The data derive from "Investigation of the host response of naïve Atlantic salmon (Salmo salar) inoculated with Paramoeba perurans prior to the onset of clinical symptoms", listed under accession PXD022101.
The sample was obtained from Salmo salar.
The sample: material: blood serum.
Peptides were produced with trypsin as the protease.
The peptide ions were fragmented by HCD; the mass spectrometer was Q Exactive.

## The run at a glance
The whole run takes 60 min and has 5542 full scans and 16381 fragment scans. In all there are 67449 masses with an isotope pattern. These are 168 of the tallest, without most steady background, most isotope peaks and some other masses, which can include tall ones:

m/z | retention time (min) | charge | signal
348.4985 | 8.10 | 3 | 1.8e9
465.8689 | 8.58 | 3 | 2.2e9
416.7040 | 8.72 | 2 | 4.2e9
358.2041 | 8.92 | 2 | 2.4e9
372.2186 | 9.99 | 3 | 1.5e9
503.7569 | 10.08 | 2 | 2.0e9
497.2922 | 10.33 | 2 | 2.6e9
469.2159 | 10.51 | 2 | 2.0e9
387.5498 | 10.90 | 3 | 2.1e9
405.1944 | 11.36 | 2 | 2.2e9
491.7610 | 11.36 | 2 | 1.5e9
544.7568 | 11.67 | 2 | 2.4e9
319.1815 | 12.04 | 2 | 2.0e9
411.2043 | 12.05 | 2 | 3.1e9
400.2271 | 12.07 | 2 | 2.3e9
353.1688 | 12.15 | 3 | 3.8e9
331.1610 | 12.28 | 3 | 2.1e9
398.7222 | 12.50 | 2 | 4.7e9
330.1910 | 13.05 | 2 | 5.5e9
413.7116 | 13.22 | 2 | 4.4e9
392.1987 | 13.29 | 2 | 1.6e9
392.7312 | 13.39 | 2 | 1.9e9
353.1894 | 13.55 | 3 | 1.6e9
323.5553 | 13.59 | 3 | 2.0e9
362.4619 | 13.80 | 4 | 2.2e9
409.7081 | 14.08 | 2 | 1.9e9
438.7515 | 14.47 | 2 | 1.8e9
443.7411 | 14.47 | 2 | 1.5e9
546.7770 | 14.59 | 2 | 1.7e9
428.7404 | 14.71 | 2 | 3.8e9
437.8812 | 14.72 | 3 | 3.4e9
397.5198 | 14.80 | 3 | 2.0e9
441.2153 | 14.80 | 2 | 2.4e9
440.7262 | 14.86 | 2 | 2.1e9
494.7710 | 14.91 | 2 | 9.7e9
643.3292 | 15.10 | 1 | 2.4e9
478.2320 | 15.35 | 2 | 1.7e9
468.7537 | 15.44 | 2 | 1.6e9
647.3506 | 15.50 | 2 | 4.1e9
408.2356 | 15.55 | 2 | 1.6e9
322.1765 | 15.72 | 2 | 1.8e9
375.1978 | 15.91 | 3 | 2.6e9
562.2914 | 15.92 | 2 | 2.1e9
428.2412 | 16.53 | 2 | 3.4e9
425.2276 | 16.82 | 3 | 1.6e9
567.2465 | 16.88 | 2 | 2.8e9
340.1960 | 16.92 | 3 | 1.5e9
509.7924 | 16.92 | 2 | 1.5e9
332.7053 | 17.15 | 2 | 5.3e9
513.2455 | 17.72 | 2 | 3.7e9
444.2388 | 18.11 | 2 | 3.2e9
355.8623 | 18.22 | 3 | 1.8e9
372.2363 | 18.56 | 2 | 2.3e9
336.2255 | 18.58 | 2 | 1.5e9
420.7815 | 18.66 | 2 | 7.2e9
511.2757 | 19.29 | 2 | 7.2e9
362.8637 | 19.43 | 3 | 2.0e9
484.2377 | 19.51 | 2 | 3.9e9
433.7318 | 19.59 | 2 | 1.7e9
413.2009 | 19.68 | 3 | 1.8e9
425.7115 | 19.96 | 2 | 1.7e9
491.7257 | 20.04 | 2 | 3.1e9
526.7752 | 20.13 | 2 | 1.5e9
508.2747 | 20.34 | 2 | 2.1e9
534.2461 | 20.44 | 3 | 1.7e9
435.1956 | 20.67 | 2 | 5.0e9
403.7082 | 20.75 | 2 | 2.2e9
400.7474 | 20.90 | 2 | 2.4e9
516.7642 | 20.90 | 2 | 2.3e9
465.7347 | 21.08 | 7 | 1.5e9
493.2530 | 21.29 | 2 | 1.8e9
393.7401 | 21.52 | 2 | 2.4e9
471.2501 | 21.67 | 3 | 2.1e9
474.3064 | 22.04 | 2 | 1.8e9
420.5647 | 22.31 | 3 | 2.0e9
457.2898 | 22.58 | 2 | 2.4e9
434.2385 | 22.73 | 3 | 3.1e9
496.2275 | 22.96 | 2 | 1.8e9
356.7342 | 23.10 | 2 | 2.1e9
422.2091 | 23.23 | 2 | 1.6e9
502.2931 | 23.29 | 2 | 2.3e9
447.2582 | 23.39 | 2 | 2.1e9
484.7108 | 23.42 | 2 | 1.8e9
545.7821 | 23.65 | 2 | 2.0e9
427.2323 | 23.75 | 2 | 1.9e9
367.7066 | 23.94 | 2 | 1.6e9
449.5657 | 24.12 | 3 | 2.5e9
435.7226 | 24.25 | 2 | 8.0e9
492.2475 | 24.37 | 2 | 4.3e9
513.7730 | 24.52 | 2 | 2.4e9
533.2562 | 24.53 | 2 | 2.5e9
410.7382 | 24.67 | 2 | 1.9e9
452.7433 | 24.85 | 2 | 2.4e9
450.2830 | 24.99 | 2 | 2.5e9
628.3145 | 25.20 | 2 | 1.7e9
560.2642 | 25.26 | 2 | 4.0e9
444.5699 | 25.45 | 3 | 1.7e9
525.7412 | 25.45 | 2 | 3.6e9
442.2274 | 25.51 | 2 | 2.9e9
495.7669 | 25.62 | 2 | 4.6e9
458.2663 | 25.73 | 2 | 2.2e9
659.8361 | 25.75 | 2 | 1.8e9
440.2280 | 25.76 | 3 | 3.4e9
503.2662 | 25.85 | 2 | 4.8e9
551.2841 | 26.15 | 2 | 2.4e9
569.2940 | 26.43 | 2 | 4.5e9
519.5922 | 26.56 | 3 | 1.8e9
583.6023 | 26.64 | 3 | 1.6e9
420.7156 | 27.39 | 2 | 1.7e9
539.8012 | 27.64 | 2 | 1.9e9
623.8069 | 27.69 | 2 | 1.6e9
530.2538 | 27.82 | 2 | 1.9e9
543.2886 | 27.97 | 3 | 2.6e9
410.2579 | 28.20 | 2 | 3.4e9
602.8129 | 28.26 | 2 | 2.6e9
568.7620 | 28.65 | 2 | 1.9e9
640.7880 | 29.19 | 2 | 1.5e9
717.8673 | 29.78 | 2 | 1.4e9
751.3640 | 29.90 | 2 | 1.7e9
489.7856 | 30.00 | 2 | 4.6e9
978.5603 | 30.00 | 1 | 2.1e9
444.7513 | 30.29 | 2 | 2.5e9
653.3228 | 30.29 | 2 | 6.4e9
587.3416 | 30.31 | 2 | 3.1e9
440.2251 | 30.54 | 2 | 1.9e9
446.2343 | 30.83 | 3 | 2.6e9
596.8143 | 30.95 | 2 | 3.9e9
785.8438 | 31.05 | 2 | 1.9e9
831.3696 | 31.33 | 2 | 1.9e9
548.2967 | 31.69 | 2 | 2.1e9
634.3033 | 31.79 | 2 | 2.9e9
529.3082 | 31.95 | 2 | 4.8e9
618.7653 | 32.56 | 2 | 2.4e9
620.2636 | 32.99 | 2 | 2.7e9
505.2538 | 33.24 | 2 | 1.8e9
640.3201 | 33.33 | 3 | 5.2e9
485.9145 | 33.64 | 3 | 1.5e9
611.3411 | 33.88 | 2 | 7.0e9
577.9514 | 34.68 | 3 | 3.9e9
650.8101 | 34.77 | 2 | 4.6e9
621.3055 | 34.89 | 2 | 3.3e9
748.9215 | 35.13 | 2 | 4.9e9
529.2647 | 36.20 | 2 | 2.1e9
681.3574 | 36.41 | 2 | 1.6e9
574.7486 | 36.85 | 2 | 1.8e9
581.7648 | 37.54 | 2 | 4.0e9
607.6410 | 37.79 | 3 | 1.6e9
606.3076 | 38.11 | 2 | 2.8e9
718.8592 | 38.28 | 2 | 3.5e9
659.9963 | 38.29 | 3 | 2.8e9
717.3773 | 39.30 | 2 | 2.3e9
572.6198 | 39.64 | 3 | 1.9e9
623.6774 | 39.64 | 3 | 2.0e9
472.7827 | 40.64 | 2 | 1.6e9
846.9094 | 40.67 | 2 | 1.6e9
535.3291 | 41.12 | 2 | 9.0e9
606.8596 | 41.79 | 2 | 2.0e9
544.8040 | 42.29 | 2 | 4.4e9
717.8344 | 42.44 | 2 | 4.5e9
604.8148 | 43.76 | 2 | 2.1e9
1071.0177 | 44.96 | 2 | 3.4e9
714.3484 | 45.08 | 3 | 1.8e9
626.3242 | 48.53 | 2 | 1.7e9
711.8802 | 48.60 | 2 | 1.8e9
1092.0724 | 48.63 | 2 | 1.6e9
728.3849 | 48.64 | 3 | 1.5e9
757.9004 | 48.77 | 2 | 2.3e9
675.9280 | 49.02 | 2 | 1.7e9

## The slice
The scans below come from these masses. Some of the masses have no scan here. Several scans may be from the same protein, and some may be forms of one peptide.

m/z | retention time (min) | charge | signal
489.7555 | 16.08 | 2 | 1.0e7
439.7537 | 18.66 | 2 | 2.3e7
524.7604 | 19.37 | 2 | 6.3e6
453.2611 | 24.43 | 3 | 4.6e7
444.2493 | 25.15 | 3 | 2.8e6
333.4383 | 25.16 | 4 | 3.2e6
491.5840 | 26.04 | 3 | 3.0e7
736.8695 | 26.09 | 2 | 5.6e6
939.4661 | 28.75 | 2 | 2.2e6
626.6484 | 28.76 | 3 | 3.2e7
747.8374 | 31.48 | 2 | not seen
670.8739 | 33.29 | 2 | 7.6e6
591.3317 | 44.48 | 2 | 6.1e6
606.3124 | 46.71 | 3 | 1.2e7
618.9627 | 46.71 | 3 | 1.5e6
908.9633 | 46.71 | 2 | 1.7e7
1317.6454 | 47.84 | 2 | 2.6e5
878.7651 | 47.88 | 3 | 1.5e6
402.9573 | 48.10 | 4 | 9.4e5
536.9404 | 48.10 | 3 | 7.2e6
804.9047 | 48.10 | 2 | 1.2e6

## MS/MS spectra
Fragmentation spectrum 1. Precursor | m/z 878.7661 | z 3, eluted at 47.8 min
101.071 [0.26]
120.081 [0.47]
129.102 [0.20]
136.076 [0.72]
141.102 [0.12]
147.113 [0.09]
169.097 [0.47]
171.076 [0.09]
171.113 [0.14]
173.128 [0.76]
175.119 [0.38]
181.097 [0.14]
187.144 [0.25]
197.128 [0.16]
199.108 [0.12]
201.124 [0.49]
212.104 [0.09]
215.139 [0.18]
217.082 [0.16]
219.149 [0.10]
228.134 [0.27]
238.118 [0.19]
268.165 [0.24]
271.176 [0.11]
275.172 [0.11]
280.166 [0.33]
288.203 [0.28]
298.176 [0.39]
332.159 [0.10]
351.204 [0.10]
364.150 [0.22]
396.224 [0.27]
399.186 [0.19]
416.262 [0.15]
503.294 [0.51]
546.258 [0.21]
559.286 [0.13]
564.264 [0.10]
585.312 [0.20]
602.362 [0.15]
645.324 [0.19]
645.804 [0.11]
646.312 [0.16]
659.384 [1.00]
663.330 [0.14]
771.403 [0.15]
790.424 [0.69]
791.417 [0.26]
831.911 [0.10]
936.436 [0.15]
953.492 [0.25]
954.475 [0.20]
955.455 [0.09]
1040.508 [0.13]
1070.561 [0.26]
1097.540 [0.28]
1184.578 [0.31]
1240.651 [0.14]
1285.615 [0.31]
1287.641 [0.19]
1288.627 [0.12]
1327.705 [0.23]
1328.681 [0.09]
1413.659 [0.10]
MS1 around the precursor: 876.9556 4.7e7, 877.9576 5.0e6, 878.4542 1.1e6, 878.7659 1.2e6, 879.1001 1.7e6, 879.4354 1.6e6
Assignment: SLTDFVQYPAVQTSGSYMGVSQLR (secure, 99%)
Source protein: LOW QUALITY PROTEIN: uncharacterized protein (LOC106601675, A0ABM3EK03)
Peaks accounted for:
imm Q: 101.07
imm F: 120.08
imm Y: 136.08
internal PA-CO: 141.10
internal PA: 169.10
internal AV: 171.11
a2: 173.13
y1: 175.12
internal LT-CO: 187.14
internal LT-H2O: 197.13
b2: 201.12
internal LT: 215.14
internal TD: 217.08
internal VQ: 228.13
internal PAV: 268.17
y2-NH3: 271.18
y2: 288.20
internal YPA: 332.16
internal TDF: 364.15
internal PAVQ: 396.22
b4-H2O: 399.19
y3: 416.26
y4: 503.29
b5-H2O: 546.26
b5: 564.26
y5: 602.36
b6-H2O: 645.32
y6: 659.38
b6: 663.33
y7: 790.42
y16-H2O++: 831.91
y8: 953.49
y10: 1097.54
y11: 1184.58
y12: 1285.62

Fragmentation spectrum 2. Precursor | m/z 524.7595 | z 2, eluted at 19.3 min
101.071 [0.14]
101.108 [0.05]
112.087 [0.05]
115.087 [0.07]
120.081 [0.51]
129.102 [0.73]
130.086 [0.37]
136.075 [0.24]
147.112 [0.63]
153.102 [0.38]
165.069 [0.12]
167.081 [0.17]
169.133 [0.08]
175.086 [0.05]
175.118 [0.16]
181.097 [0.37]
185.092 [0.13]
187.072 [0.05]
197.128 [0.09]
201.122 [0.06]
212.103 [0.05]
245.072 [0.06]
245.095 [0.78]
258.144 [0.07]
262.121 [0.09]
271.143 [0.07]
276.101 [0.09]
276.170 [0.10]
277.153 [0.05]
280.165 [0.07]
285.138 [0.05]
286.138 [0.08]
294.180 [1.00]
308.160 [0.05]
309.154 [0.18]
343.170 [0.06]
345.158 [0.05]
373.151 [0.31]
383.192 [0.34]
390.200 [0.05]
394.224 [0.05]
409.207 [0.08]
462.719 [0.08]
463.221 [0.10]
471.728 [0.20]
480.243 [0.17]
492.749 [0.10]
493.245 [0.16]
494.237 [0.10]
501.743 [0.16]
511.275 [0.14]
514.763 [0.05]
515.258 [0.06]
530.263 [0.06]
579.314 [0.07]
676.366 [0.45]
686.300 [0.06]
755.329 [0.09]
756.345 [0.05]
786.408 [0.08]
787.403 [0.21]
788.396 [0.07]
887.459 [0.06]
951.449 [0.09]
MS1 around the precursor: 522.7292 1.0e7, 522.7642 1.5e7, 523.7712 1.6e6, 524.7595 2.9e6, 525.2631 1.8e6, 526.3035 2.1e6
Assignment: PM(+15.99)QPVADFK (probable, 95%)
Source protein: Inter-alpha-trypsin inhibitor heavy chain H3 isoform X1 (LOC106565161, A0A1S3L906)
Peaks accounted for:
imm Q: 101.07
imm K: 101.11
imm F: 120.08
y1-H2O: 129.10
y1-NH3: 130.09
y1: 147.11
internal PV-CO: 169.13
b2-CH4SO: 181.10
internal AD: 187.07
internal PV: 197.13
b2: 245.10
internal M(+15.99)Q: 276.10
y2-H2O: 276.17
y2-NH3: 277.15
internal VAD: 286.14
y2: 294.18
b3-CH4SO: 309.15
a3: 345.16
b3: 373.15
internal PVAD: 383.19
y3: 409.21
y4-NH3: 463.22
y4: 480.24
internal PVADF: 530.26
y5: 579.31
y6: 676.37
b7: 755.33
y7-H2O: 786.41
y7-NH3: 787.40
y8-CH4SO: 887.46
y8: 951.45

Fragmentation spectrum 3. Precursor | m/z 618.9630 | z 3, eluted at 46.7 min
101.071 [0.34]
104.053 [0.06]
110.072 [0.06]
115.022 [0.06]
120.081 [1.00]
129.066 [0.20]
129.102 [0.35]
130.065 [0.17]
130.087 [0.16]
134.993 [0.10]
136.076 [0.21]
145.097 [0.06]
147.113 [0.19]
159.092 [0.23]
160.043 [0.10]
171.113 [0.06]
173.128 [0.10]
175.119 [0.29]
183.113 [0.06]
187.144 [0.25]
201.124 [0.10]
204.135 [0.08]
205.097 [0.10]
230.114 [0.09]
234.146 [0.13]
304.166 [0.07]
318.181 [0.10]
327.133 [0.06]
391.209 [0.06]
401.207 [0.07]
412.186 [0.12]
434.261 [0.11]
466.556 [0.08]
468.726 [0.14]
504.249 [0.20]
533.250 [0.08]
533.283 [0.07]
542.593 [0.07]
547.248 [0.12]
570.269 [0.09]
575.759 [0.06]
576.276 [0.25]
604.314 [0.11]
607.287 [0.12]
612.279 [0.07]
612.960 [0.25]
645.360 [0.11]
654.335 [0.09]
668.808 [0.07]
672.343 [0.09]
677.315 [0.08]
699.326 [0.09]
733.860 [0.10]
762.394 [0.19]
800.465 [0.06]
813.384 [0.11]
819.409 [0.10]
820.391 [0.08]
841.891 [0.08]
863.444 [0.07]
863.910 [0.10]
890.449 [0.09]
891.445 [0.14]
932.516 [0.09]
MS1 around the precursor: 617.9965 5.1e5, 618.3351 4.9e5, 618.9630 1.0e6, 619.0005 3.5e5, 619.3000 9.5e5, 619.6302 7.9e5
Assignment: GATDINAAVLEGTAMLNR, carrying a potassium ion in place of a proton (+37.956 Da) at an undetermined site (uncertain, 40%)
Source protein: Inter-alpha-trypsin inhibitor heavy chain H3 isoform X1 (LOC106565161, A0A1S3L906), if the peptide is right
Peaks accounted for:
a2: 101.07
imm M: 104.05
b2: 129.07
y1: 175.12
b3: 230.11
b4-H2O: 327.13
y4: 533.28
y15+++: 542.59
y16+++: 576.28
y5: 604.31
prec-H2O+++: 612.96
y13++: 699.33
y7: 762.39
y15++: 813.38
y16++: 863.91

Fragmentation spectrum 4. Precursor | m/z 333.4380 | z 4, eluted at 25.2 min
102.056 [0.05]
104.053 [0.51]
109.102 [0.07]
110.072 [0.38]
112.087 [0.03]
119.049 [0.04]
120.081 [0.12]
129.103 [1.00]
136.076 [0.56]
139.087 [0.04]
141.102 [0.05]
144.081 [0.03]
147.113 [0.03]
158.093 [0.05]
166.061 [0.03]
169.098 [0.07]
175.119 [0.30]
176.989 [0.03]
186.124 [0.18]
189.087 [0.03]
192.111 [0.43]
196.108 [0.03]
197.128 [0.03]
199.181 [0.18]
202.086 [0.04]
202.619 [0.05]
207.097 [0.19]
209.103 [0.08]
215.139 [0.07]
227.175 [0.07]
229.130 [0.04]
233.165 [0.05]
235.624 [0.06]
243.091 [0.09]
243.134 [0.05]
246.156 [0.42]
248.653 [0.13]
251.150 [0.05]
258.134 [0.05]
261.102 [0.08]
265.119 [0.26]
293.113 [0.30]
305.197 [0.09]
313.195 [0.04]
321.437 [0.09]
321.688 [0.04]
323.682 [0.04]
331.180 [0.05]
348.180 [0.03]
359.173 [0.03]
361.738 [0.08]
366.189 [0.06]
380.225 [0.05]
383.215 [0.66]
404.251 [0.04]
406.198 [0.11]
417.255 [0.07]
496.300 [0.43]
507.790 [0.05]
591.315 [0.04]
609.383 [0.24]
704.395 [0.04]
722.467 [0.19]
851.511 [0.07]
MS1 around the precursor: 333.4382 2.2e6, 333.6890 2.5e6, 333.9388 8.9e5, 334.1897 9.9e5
Assignment: MGKYELLIHAR (secure, 99%)
Source protein: Inter-alpha-trypsin inhibitor heavy chain H3 isoform X1 (LOC106565161, A0A1S3L906)
Peaks accounted for:
imm E: 102.06
imm M: 104.05
imm H: 110.07
imm R-NH3: 112.09
imm Y: 136.08
y1-NH3: 158.09
y1: 175.12
internal GK: 186.12
y3++: 192.11
internal LL-CO: 199.18
internal HA: 209.10
internal EL-CO: 215.14
internal LL: 227.18
y2-NH3: 229.13
internal EL: 243.13
y2: 246.16
y4++: 248.65
internal IH: 251.15
internal YE-CO: 265.12
internal YE: 293.11
y5++: 305.20
y6++: 361.74
y3-NH3: 366.19
y3: 383.22
internal YEL: 406.20
y7-H2O++: 417.26
y4: 496.30
y8++: 507.79
y5: 609.38
y6: 722.47
y7: 851.51

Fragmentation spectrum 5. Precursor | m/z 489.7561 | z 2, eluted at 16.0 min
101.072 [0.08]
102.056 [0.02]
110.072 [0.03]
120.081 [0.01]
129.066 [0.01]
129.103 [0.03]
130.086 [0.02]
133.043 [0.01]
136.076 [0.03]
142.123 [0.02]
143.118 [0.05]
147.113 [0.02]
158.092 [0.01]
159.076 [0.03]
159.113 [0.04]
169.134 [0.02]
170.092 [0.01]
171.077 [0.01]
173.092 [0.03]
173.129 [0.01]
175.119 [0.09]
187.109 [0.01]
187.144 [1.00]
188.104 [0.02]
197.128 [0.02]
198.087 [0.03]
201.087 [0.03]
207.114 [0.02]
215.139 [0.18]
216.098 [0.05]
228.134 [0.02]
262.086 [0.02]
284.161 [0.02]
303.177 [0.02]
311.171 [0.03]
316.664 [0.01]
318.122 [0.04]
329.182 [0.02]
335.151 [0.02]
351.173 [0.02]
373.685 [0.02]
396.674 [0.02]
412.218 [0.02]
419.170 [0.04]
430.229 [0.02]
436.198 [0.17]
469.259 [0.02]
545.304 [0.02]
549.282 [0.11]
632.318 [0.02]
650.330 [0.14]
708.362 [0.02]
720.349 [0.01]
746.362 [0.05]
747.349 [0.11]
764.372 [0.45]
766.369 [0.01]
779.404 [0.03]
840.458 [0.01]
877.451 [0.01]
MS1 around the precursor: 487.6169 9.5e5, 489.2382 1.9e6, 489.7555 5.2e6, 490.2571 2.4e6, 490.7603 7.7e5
Assignment: TLNTITC(+57.02)R (secure, 99%)
Source protein: LOW QUALITY PROTEIN: uncharacterized protein (LOC106601675, A0ABM3EK03)
Peaks accounted for:
imm C(cam): 133.04
y1-NH3: 158.09
y1: 175.12
a2: 187.14
internal NT-CO: 188.10
b2-H2O: 197.13
internal NT-H2O: 198.09
b2: 215.14
internal NT: 216.10
internal LN: 228.13
internal TC(+57.02): 262.09
b3-H2O: 311.17
y5-H2O++: 316.66
y2-NH3: 318.12
b3: 329.18
y2: 335.15
y6-H2O++: 373.69
b4-H2O: 412.22
y3-NH3: 419.17
b4: 430.23
y3: 436.20
y4: 549.28
y5-H2O: 632.32
y5: 650.33
y6-H2O: 746.36
y6-NH3: 747.35
y6: 764.37
y7: 877.45

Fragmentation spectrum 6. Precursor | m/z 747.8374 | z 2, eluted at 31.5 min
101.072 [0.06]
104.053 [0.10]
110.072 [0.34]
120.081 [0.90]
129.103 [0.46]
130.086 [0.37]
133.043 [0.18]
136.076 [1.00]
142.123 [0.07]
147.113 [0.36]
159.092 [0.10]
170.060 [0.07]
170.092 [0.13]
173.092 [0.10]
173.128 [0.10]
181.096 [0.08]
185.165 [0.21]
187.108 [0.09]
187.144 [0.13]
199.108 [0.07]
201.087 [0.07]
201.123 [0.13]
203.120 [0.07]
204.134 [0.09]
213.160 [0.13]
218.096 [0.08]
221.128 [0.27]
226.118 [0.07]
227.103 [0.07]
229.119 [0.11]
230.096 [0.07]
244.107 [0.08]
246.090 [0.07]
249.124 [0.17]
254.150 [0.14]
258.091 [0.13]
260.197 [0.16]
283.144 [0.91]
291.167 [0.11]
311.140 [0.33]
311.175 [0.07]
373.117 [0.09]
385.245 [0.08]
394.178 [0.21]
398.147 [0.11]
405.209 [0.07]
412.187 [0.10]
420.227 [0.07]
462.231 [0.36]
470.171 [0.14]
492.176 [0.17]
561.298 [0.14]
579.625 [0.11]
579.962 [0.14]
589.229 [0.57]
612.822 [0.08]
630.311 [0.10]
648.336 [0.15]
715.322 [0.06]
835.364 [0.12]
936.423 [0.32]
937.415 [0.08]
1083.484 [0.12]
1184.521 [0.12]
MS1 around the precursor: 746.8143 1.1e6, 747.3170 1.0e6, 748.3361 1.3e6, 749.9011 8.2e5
Assignment: YFTFTC(+57.02)NVGNSGK (secure, 99%)
Source protein: Cerebellin-2 (LOC123727253, A0ABM3CYA5)
Peaks accounted for:
imm F: 120.08
y1-H2O: 129.10
y1-NH3: 130.09
imm C(cam): 133.04
imm Y: 136.08
y1: 147.11
y2-NH3: 187.11
y2: 204.13
internal FT-CO: 221.13
internal FT: 249.12
a2: 283.14
y3: 291.17
b2: 311.14
b3-H2O: 394.18
y4: 405.21
b3: 412.19
y5: 462.23
y6: 561.30
y8: 835.36
y9: 936.42
y10: 1083.48
y11: 1184.52

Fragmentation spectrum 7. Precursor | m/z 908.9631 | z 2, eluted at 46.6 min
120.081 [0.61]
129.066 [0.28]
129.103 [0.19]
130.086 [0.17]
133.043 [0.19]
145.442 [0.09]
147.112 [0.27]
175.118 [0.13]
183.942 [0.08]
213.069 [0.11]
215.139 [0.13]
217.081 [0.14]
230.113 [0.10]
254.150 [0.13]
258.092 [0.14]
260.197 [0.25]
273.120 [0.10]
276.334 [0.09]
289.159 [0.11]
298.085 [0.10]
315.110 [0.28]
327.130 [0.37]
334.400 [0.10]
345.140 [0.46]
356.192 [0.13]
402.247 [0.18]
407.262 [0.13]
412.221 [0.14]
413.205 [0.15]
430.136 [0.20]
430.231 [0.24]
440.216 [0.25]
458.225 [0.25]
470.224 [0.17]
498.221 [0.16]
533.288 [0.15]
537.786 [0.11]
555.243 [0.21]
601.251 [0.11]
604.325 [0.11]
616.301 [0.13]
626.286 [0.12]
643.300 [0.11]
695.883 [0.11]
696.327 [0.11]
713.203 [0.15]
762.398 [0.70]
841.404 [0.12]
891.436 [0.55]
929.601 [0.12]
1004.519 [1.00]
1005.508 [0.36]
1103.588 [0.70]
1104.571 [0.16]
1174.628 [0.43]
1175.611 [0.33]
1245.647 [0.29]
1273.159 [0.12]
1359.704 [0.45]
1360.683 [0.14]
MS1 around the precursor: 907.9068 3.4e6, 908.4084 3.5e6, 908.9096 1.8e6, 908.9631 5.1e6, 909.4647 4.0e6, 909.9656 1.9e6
Assignment: GATDINAAVLEGTAMLNR (secure, 99%)
Source protein: Inter-alpha-trypsin inhibitor heavy chain H3 isoform X1 (LOC106565161, A0A1S3L906)
Peaks accounted for:
b2: 129.07
y1: 175.12
internal TD: 217.08
b3: 230.11
y2: 289.16
b4-H2O: 327.13
b4: 345.14
internal NAAV: 356.19
y3: 402.25
a5: 430.23
b5-H2O: 440.22
b5: 458.23
y4: 533.29
b6-NH3: 555.24
y5: 604.33
b7: 643.30
b8-H2O: 696.33
y7: 762.40
y8: 891.44
y9: 1004.52
y10: 1103.59
y11: 1174.63
y13: 1359.70

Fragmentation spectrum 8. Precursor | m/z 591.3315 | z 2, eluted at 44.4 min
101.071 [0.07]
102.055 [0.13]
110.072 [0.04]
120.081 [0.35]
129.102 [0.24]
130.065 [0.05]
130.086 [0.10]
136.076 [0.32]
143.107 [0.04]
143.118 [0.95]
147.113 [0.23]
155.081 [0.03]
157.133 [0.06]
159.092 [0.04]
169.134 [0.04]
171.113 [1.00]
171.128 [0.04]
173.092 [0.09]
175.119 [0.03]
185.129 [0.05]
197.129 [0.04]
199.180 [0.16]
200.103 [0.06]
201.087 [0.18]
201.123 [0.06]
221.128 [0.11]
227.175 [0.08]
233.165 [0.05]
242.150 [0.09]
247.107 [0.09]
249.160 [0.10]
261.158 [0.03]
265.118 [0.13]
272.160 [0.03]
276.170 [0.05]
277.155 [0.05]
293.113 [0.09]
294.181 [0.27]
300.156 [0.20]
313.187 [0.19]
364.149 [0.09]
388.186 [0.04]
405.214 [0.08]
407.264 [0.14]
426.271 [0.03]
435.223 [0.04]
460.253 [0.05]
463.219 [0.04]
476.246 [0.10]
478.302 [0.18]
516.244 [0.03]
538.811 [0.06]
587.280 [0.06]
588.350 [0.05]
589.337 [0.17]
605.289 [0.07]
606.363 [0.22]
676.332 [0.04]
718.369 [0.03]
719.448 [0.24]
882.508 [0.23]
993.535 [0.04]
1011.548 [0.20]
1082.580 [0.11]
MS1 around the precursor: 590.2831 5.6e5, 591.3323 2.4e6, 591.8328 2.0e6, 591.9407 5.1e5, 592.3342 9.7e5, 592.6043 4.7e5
Assignment: VAEYIQALFK (secure, 99%)
Source protein: Aminopeptidase W07G4.4 (LOC106580446, A0A1S3NP26)
Peaks accounted for:
imm Q: 101.07
imm E: 102.06
imm F: 120.08
y1-H2O: 129.10
y1-NH3: 130.09
imm Y: 136.08
a2: 143.12
y1: 147.11
internal AL-CO: 157.13
b2: 171.11
internal AE-CO: 173.09
internal AL: 185.13
internal QA: 200.10
internal AE: 201.09
internal LF-CO: 233.17
internal IQ: 242.15
internal LF: 261.16
internal EY-CO: 265.12
a3: 272.16
y2-H2O: 276.17
y2-NH3: 277.16
internal EY: 293.11
y2: 294.18
b3: 300.16
internal IQA: 313.19
internal AEY: 364.15
internal YIQ: 405.21
y3: 407.26
internal IQAL: 426.27
a4: 435.22
internal QALF: 460.25
b4: 463.22
internal YIQA: 476.25
y4: 478.30
y5-NH3: 589.34
y5: 606.36
y6: 719.45
y7: 882.51
y8-H2O: 993.54
y8: 1011.55
y9: 1082.58

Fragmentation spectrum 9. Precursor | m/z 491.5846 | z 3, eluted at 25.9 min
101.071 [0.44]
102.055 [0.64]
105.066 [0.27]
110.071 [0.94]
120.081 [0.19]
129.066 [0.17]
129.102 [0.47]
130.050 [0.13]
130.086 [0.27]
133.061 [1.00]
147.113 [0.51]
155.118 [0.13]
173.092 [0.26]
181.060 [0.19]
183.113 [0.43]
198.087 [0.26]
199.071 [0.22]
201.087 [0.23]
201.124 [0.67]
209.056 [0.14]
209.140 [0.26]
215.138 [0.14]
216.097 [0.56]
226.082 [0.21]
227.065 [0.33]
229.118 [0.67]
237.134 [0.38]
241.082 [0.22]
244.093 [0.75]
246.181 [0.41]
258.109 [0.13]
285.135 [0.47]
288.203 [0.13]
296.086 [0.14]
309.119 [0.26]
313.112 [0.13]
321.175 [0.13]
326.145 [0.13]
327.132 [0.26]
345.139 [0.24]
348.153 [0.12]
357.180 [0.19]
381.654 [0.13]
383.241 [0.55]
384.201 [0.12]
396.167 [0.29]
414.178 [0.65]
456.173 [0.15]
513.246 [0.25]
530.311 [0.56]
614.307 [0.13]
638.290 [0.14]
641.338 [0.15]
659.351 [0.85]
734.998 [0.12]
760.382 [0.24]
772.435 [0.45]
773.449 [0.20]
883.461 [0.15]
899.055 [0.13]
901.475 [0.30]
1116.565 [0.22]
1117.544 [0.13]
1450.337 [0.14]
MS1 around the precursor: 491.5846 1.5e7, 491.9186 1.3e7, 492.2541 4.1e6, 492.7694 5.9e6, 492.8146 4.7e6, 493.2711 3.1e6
Assignment: IDQSQEIEFHVK (secure, 99%)
Source protein: Inter-alpha-trypsin inhibitor heavy chain H3 isoform X1 (LOC106565161, A0A1S3L906)
Peaks accounted for:
imm Q: 101.07
imm E: 102.06
imm H: 110.07
imm F: 120.08
y1-H2O: 129.10
y1-NH3: 130.09
y1: 147.11
a2: 201.12
b2: 229.12
y2: 246.18
y5-H2O++: 321.18
internal SQE-H2O: 327.13
internal SQE: 345.14
b3: 357.18
y3: 383.24
internal FHV: 384.20
internal EFH-H2O: 396.17
internal EFH: 414.18
internal EFHV: 513.25
y4: 530.31
y10-NH3++: 614.31
y5-H2O: 641.34
y5: 659.35
y6: 772.44
y7-H2O: 883.46
y7: 901.48
y9: 1116.57

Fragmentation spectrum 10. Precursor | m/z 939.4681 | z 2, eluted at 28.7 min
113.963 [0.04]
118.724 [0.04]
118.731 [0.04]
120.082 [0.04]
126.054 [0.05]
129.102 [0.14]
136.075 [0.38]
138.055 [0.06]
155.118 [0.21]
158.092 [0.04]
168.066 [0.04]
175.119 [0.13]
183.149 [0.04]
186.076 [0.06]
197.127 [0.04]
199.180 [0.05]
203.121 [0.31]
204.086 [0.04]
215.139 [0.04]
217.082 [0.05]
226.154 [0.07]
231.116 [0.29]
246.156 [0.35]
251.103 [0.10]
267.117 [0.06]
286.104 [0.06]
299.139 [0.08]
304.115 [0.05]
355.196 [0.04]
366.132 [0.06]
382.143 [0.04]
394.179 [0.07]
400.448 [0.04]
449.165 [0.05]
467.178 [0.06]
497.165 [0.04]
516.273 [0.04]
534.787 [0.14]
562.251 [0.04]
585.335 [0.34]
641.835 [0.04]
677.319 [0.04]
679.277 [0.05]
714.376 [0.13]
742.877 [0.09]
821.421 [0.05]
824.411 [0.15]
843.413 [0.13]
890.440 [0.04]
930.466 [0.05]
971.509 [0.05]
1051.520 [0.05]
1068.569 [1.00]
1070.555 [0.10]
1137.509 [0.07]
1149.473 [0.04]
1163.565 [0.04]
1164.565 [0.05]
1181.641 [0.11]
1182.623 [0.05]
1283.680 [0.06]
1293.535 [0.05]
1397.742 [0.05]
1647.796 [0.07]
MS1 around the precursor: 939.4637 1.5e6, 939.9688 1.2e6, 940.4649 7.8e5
Assignment: VMYSDTLPKEEPIEAR (secure, 99%)
Source protein: Inter-alpha-trypsin inhibitor heavy chain H3 isoform X1 (LOC106565161, A0A1S3L906)
Peaks accounted for:
imm Y: 136.08
y1-NH3: 158.09
y1: 175.12
internal TL-H2O: 197.13
a2: 203.12
internal TL: 215.14
internal DT: 217.08
internal PK: 226.15
b2: 231.12
y2: 246.16
internal YS: 251.10
internal SDT-H2O: 286.10
internal SDT: 304.12
internal PKE: 355.20
internal YSD: 366.13
internal MYS: 382.14
b3: 394.18
internal YSDT: 467.18
internal MYSD: 497.17
y9++: 534.79
y5: 585.34
b6-H2O: 679.28
y6: 714.38
y13++: 742.88
y14++: 824.41
y7: 843.41
prec-H2O++: 930.47
y8: 971.51
y9: 1068.57
b10: 1164.57
y10: 1181.64
y12: 1397.74
y14: 1647.80

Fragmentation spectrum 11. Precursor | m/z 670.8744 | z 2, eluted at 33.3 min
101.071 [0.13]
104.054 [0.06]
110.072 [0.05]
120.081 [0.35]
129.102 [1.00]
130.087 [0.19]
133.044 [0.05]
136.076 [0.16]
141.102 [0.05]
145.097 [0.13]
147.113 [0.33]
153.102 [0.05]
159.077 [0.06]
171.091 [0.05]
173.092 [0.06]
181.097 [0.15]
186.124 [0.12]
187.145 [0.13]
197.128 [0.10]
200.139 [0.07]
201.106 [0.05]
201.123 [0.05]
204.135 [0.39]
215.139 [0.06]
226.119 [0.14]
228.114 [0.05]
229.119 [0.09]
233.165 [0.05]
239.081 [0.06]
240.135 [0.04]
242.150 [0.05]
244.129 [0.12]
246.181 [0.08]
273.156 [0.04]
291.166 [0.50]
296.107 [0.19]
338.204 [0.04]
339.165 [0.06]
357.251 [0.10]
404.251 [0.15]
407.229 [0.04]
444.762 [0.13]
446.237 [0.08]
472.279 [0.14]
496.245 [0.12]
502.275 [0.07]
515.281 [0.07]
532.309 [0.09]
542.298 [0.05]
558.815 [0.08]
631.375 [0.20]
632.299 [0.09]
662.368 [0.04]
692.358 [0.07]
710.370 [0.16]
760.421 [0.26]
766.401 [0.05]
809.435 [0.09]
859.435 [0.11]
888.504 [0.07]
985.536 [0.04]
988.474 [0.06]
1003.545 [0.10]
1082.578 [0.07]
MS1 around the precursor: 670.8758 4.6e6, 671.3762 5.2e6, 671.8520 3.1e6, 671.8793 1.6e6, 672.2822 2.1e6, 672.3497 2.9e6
Assignment: (-17.03)-QLLDKEVQLSGK (secure, 99%)
Source protein: Inter-alpha-trypsin inhibitor heavy chain H3 isoform X1 (LOC106565161, A0A1S3L906)
Peaks accounted for:
imm Q: 101.07
y1-H2O: 129.10
y1-NH3: 130.09
y1: 147.11
y2-H2O: 186.12
a2: 197.13
internal LS: 201.12
y2: 204.14
internal LD: 229.12
internal QL: 242.15
internal DK: 244.13
y3-H2O: 273.16
y3: 291.17
b3: 338.20
y4: 404.25
y8++: 444.76
y9++: 502.28
y5-NH3: 515.28
y5: 532.31
y10++: 558.82
y6: 631.38
prec-NH3++: 662.37
b6-H2O: 692.36
b6: 710.37
y7: 760.42
b7: 809.44
y9-H2O: 985.54
y9: 1003.55

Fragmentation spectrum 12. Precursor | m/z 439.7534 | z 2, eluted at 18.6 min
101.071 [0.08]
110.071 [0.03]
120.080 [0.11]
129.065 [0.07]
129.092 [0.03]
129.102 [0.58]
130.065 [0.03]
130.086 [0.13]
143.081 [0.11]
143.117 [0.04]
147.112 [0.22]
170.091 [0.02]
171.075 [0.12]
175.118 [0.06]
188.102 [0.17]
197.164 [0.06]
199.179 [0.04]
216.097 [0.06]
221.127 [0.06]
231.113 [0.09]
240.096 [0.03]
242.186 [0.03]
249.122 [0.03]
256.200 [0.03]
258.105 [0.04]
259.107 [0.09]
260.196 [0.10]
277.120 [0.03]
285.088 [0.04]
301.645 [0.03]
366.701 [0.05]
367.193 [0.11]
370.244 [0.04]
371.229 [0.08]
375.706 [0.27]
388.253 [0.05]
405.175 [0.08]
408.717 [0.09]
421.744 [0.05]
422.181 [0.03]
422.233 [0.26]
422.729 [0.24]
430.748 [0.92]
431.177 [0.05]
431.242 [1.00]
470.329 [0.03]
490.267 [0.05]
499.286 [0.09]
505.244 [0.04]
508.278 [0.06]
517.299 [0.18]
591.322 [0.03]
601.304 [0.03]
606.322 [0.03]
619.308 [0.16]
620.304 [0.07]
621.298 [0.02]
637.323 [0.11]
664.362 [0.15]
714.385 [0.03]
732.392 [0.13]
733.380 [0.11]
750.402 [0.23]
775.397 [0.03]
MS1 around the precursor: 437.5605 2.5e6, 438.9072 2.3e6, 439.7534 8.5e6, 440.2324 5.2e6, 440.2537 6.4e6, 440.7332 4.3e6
Assignment: TFLEQIK (favoured, 75%); KLDDFLK (outside chance, 20%)
Peaks accounted for (first sequence):
imm Q: 101.07
imm F: 120.08
y1-H2O: 129.10
y1-NH3: 130.09
y1: 147.11
a2: 221.13
b2-H2O: 231.11
y2-H2O: 242.19
b2: 249.12
y2: 260.20
y3-H2O: 370.24
y3-NH3: 371.23
y3: 388.25
prec-H2O++: 430.75
prec-NH3++: 431.24
y4-H2O: 499.29
y4: 517.30
b5-H2O: 601.30
b5: 619.31
b6-H2O: 714.39
b6: 732.39

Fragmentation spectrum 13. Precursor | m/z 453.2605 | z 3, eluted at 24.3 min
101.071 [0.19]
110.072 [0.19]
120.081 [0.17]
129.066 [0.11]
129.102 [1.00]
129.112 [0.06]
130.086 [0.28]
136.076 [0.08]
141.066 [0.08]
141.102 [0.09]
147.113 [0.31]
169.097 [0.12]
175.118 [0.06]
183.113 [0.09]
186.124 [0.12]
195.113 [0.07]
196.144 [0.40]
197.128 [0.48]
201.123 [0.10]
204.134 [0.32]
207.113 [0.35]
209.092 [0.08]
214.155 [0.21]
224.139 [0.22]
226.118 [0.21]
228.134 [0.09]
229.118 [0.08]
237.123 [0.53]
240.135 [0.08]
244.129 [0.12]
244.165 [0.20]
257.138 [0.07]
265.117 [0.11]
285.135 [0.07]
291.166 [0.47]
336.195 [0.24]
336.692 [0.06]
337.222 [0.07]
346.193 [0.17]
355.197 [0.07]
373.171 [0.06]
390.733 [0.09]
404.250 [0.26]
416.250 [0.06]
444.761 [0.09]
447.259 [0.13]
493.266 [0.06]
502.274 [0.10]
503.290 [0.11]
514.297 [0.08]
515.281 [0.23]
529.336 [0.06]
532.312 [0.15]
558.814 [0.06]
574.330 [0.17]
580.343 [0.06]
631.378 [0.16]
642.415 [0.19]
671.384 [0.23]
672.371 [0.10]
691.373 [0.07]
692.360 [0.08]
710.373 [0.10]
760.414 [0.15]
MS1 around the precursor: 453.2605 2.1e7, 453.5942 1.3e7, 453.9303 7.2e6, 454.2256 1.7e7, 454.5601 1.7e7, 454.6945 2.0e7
Relative to scan 11, this peptide measures about 17.03 Da heavier. Recurring here: scan 11's y3, y4, y5, y6, y7, y8++, y9++ and y10++.
Assignment: QLLDKEVQLSGK (secure, 99%)
Source protein: Inter-alpha-trypsin inhibitor heavy chain H3 isoform X1 (LOC106565161, A0A1S3L906)
Peaks accounted for:
a1: 101.07
y1-H2O: 129.10
y1-NH3: 130.09
y1: 147.11
y2-H2O: 186.12
y2: 204.13
a2: 214.16
b2-H2O: 224.14
y3: 291.17
b3-H2O: 337.22
b6-H2O++: 355.20
internal DKE: 373.17
y4: 404.25
y8++: 444.76
prec-H2O+++: 447.26
y9-H2O++: 493.27
y9++: 502.27
y5-H2O: 514.30
y5-NH3: 515.28
y5: 532.31
y10++: 558.81
b5-H2O: 580.34
y6: 631.38
b6-NH3: 710.37
y7: 760.41

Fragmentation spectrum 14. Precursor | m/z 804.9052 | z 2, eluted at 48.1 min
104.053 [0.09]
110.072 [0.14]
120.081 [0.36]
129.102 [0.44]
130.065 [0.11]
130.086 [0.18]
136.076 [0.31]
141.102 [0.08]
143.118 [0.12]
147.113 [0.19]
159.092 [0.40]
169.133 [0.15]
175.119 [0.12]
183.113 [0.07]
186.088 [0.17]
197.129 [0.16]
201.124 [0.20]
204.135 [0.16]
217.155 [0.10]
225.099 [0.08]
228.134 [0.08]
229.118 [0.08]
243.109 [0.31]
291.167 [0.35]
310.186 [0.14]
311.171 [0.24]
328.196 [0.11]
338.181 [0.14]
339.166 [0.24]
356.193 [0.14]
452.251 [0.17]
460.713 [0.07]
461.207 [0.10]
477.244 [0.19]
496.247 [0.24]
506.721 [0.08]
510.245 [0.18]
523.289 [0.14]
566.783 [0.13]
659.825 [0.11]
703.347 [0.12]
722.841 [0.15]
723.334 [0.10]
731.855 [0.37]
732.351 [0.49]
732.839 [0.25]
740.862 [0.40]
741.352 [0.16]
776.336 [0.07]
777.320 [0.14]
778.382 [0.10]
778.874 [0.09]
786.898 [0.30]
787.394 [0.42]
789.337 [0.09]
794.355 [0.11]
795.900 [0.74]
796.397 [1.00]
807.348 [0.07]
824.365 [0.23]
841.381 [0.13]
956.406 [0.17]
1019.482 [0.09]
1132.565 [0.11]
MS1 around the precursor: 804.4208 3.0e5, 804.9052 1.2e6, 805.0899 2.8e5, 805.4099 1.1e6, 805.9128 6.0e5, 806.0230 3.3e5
Assignment: QGGIIAIDNVLWSGK with a calcium ion in place of two protons (+37.947 Da) (unlocalised) (probable, 90%)
Source protein: Catechol O-methyltransferase domain-containing protein 1-like (LOC106577229, A0A1S3N5N5)
Peaks accounted for:
y1-H2O: 129.10
y1-NH3: 130.09
y1: 147.11
imm W: 159.09
b2: 186.09
y2: 204.14
b3-H2O: 225.10
internal GGI: 228.13
b3: 243.11
y3: 291.17
a4: 328.20
b4-H2O: 338.18
b4-NH3: 339.17
b4: 356.19
b5-NH3: 452.25
y4: 477.24
b6-NH3: 523.29
b8-NH3: 789.34
prec-H2O++: 795.90
prec-NH3++: 796.40
y8: 956.41
b10: 1019.48
b11: 1132.57

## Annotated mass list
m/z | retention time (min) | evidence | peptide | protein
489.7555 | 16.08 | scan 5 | TLNTITC(+57.02)R | LOW QUALITY PROTEIN: uncharacterized protein (A0ABM3EK03)
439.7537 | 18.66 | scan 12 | TFLEQIK (uncertain) | -
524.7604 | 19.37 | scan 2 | PM(+15.99)QPVADFK | Inter-alpha-trypsin inhibitor heavy chain H3 isoform X1 (A0A1S3L906)
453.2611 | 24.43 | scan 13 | QLLDKEVQLSGK | Inter-alpha-trypsin inhibitor heavy chain H3 isoform X1 (A0A1S3L906)
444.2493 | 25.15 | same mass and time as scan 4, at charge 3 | MGKYELLIHAR | Inter-alpha-trypsin inhibitor heavy chain H3 isoform X1 (A0A1S3L906)
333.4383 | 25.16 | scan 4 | MGKYELLIHAR | Inter-alpha-trypsin inhibitor heavy chain H3 isoform X1 (A0A1S3L906)
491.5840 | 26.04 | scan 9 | IDQSQEIEFHVK | Inter-alpha-trypsin inhibitor heavy chain H3 isoform X1 (A0A1S3L906)
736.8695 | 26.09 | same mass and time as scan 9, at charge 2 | IDQSQEIEFHVK | Inter-alpha-trypsin inhibitor heavy chain H3 isoform X1 (A0A1S3L906)
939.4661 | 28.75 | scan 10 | VMYSDTLPKEEPIEAR | Inter-alpha-trypsin inhibitor heavy chain H3 isoform X1 (A0A1S3L906)
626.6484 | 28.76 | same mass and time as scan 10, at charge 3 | VMYSDTLPKEEPIEAR | Inter-alpha-trypsin inhibitor heavy chain H3 isoform X1 (A0A1S3L906)
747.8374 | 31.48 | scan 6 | YFTFTC(+57.02)NVGNSGK | Cerebellin-2 (A0ABM3CYA5)
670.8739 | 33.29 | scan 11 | (-17.03)-QLLDKEVQLSGK | Inter-alpha-trypsin inhibitor heavy chain H3 isoform X1 (A0A1S3L906)
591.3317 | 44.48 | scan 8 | VAEYIQALFK | Aminopeptidase W07G4.4 (A0A1S3NP26)
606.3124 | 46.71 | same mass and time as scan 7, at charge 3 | GATDINAAVLEGTAMLNR | Inter-alpha-trypsin inhibitor heavy chain H3 isoform X1 (A0A1S3L906)
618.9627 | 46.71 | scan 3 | GATDINAAVLEGTAMLNR with a potassium ion in place of a proton (+37.956 Da); the site is not settled (only a guess) | Inter-alpha-trypsin inhibitor heavy chain H3 isoform X1 (A0A1S3L906), if the peptide is right
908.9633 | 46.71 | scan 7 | GATDINAAVLEGTAMLNR | Inter-alpha-trypsin inhibitor heavy chain H3 isoform X1 (A0A1S3L906)
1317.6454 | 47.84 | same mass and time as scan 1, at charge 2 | SLTDFVQYPAVQTSGSYMGVSQLR | LOW QUALITY PROTEIN: uncharacterized protein (A0ABM3EK03)
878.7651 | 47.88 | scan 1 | SLTDFVQYPAVQTSGSYMGVSQLR | LOW QUALITY PROTEIN: uncharacterized protein (A0ABM3EK03)
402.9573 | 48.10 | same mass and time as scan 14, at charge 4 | QGGIIAIDNVLWSGK plus a calcium ion in place of two protons (+37.947 Da), site not determined | Catechol O-methyltransferase domain-containing protein 1-like (A0A1S3N5N5)
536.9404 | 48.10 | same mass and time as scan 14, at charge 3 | QGGIIAIDNVLWSGK with a calcium ion in place of two protons (+37.947 Da) (unlocalised) | Catechol O-methyltransferase domain-containing protein 1-like (A0A1S3N5N5)
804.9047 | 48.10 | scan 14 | QGGIIAIDNVLWSGK with a calcium ion in place of two protons (+37.947 Da) (unlocalised) | Catechol O-methyltransferase domain-containing protein 1-like (A0A1S3N5N5)

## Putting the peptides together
- Scans 1 and 5: 2 peptides of LOW QUALITY PROTEIN: uncharacterized protein (LOC106601675, A0ABM3EK03). These scans cover residues 181-204 and 423-430 of its 2529 residues.
- Scans 2, 4, 7, 9, 10, 11 and 13: 6 peptides of Inter-alpha-trypsin inhibitor heavy chain H3 isoform X1 (LOC106565161, A0A1S3L906). These scans cover residues 58-69, 151-170, 345-362, 508-523 and 539-550 of its 908 residues. Scan 3 may belong here too.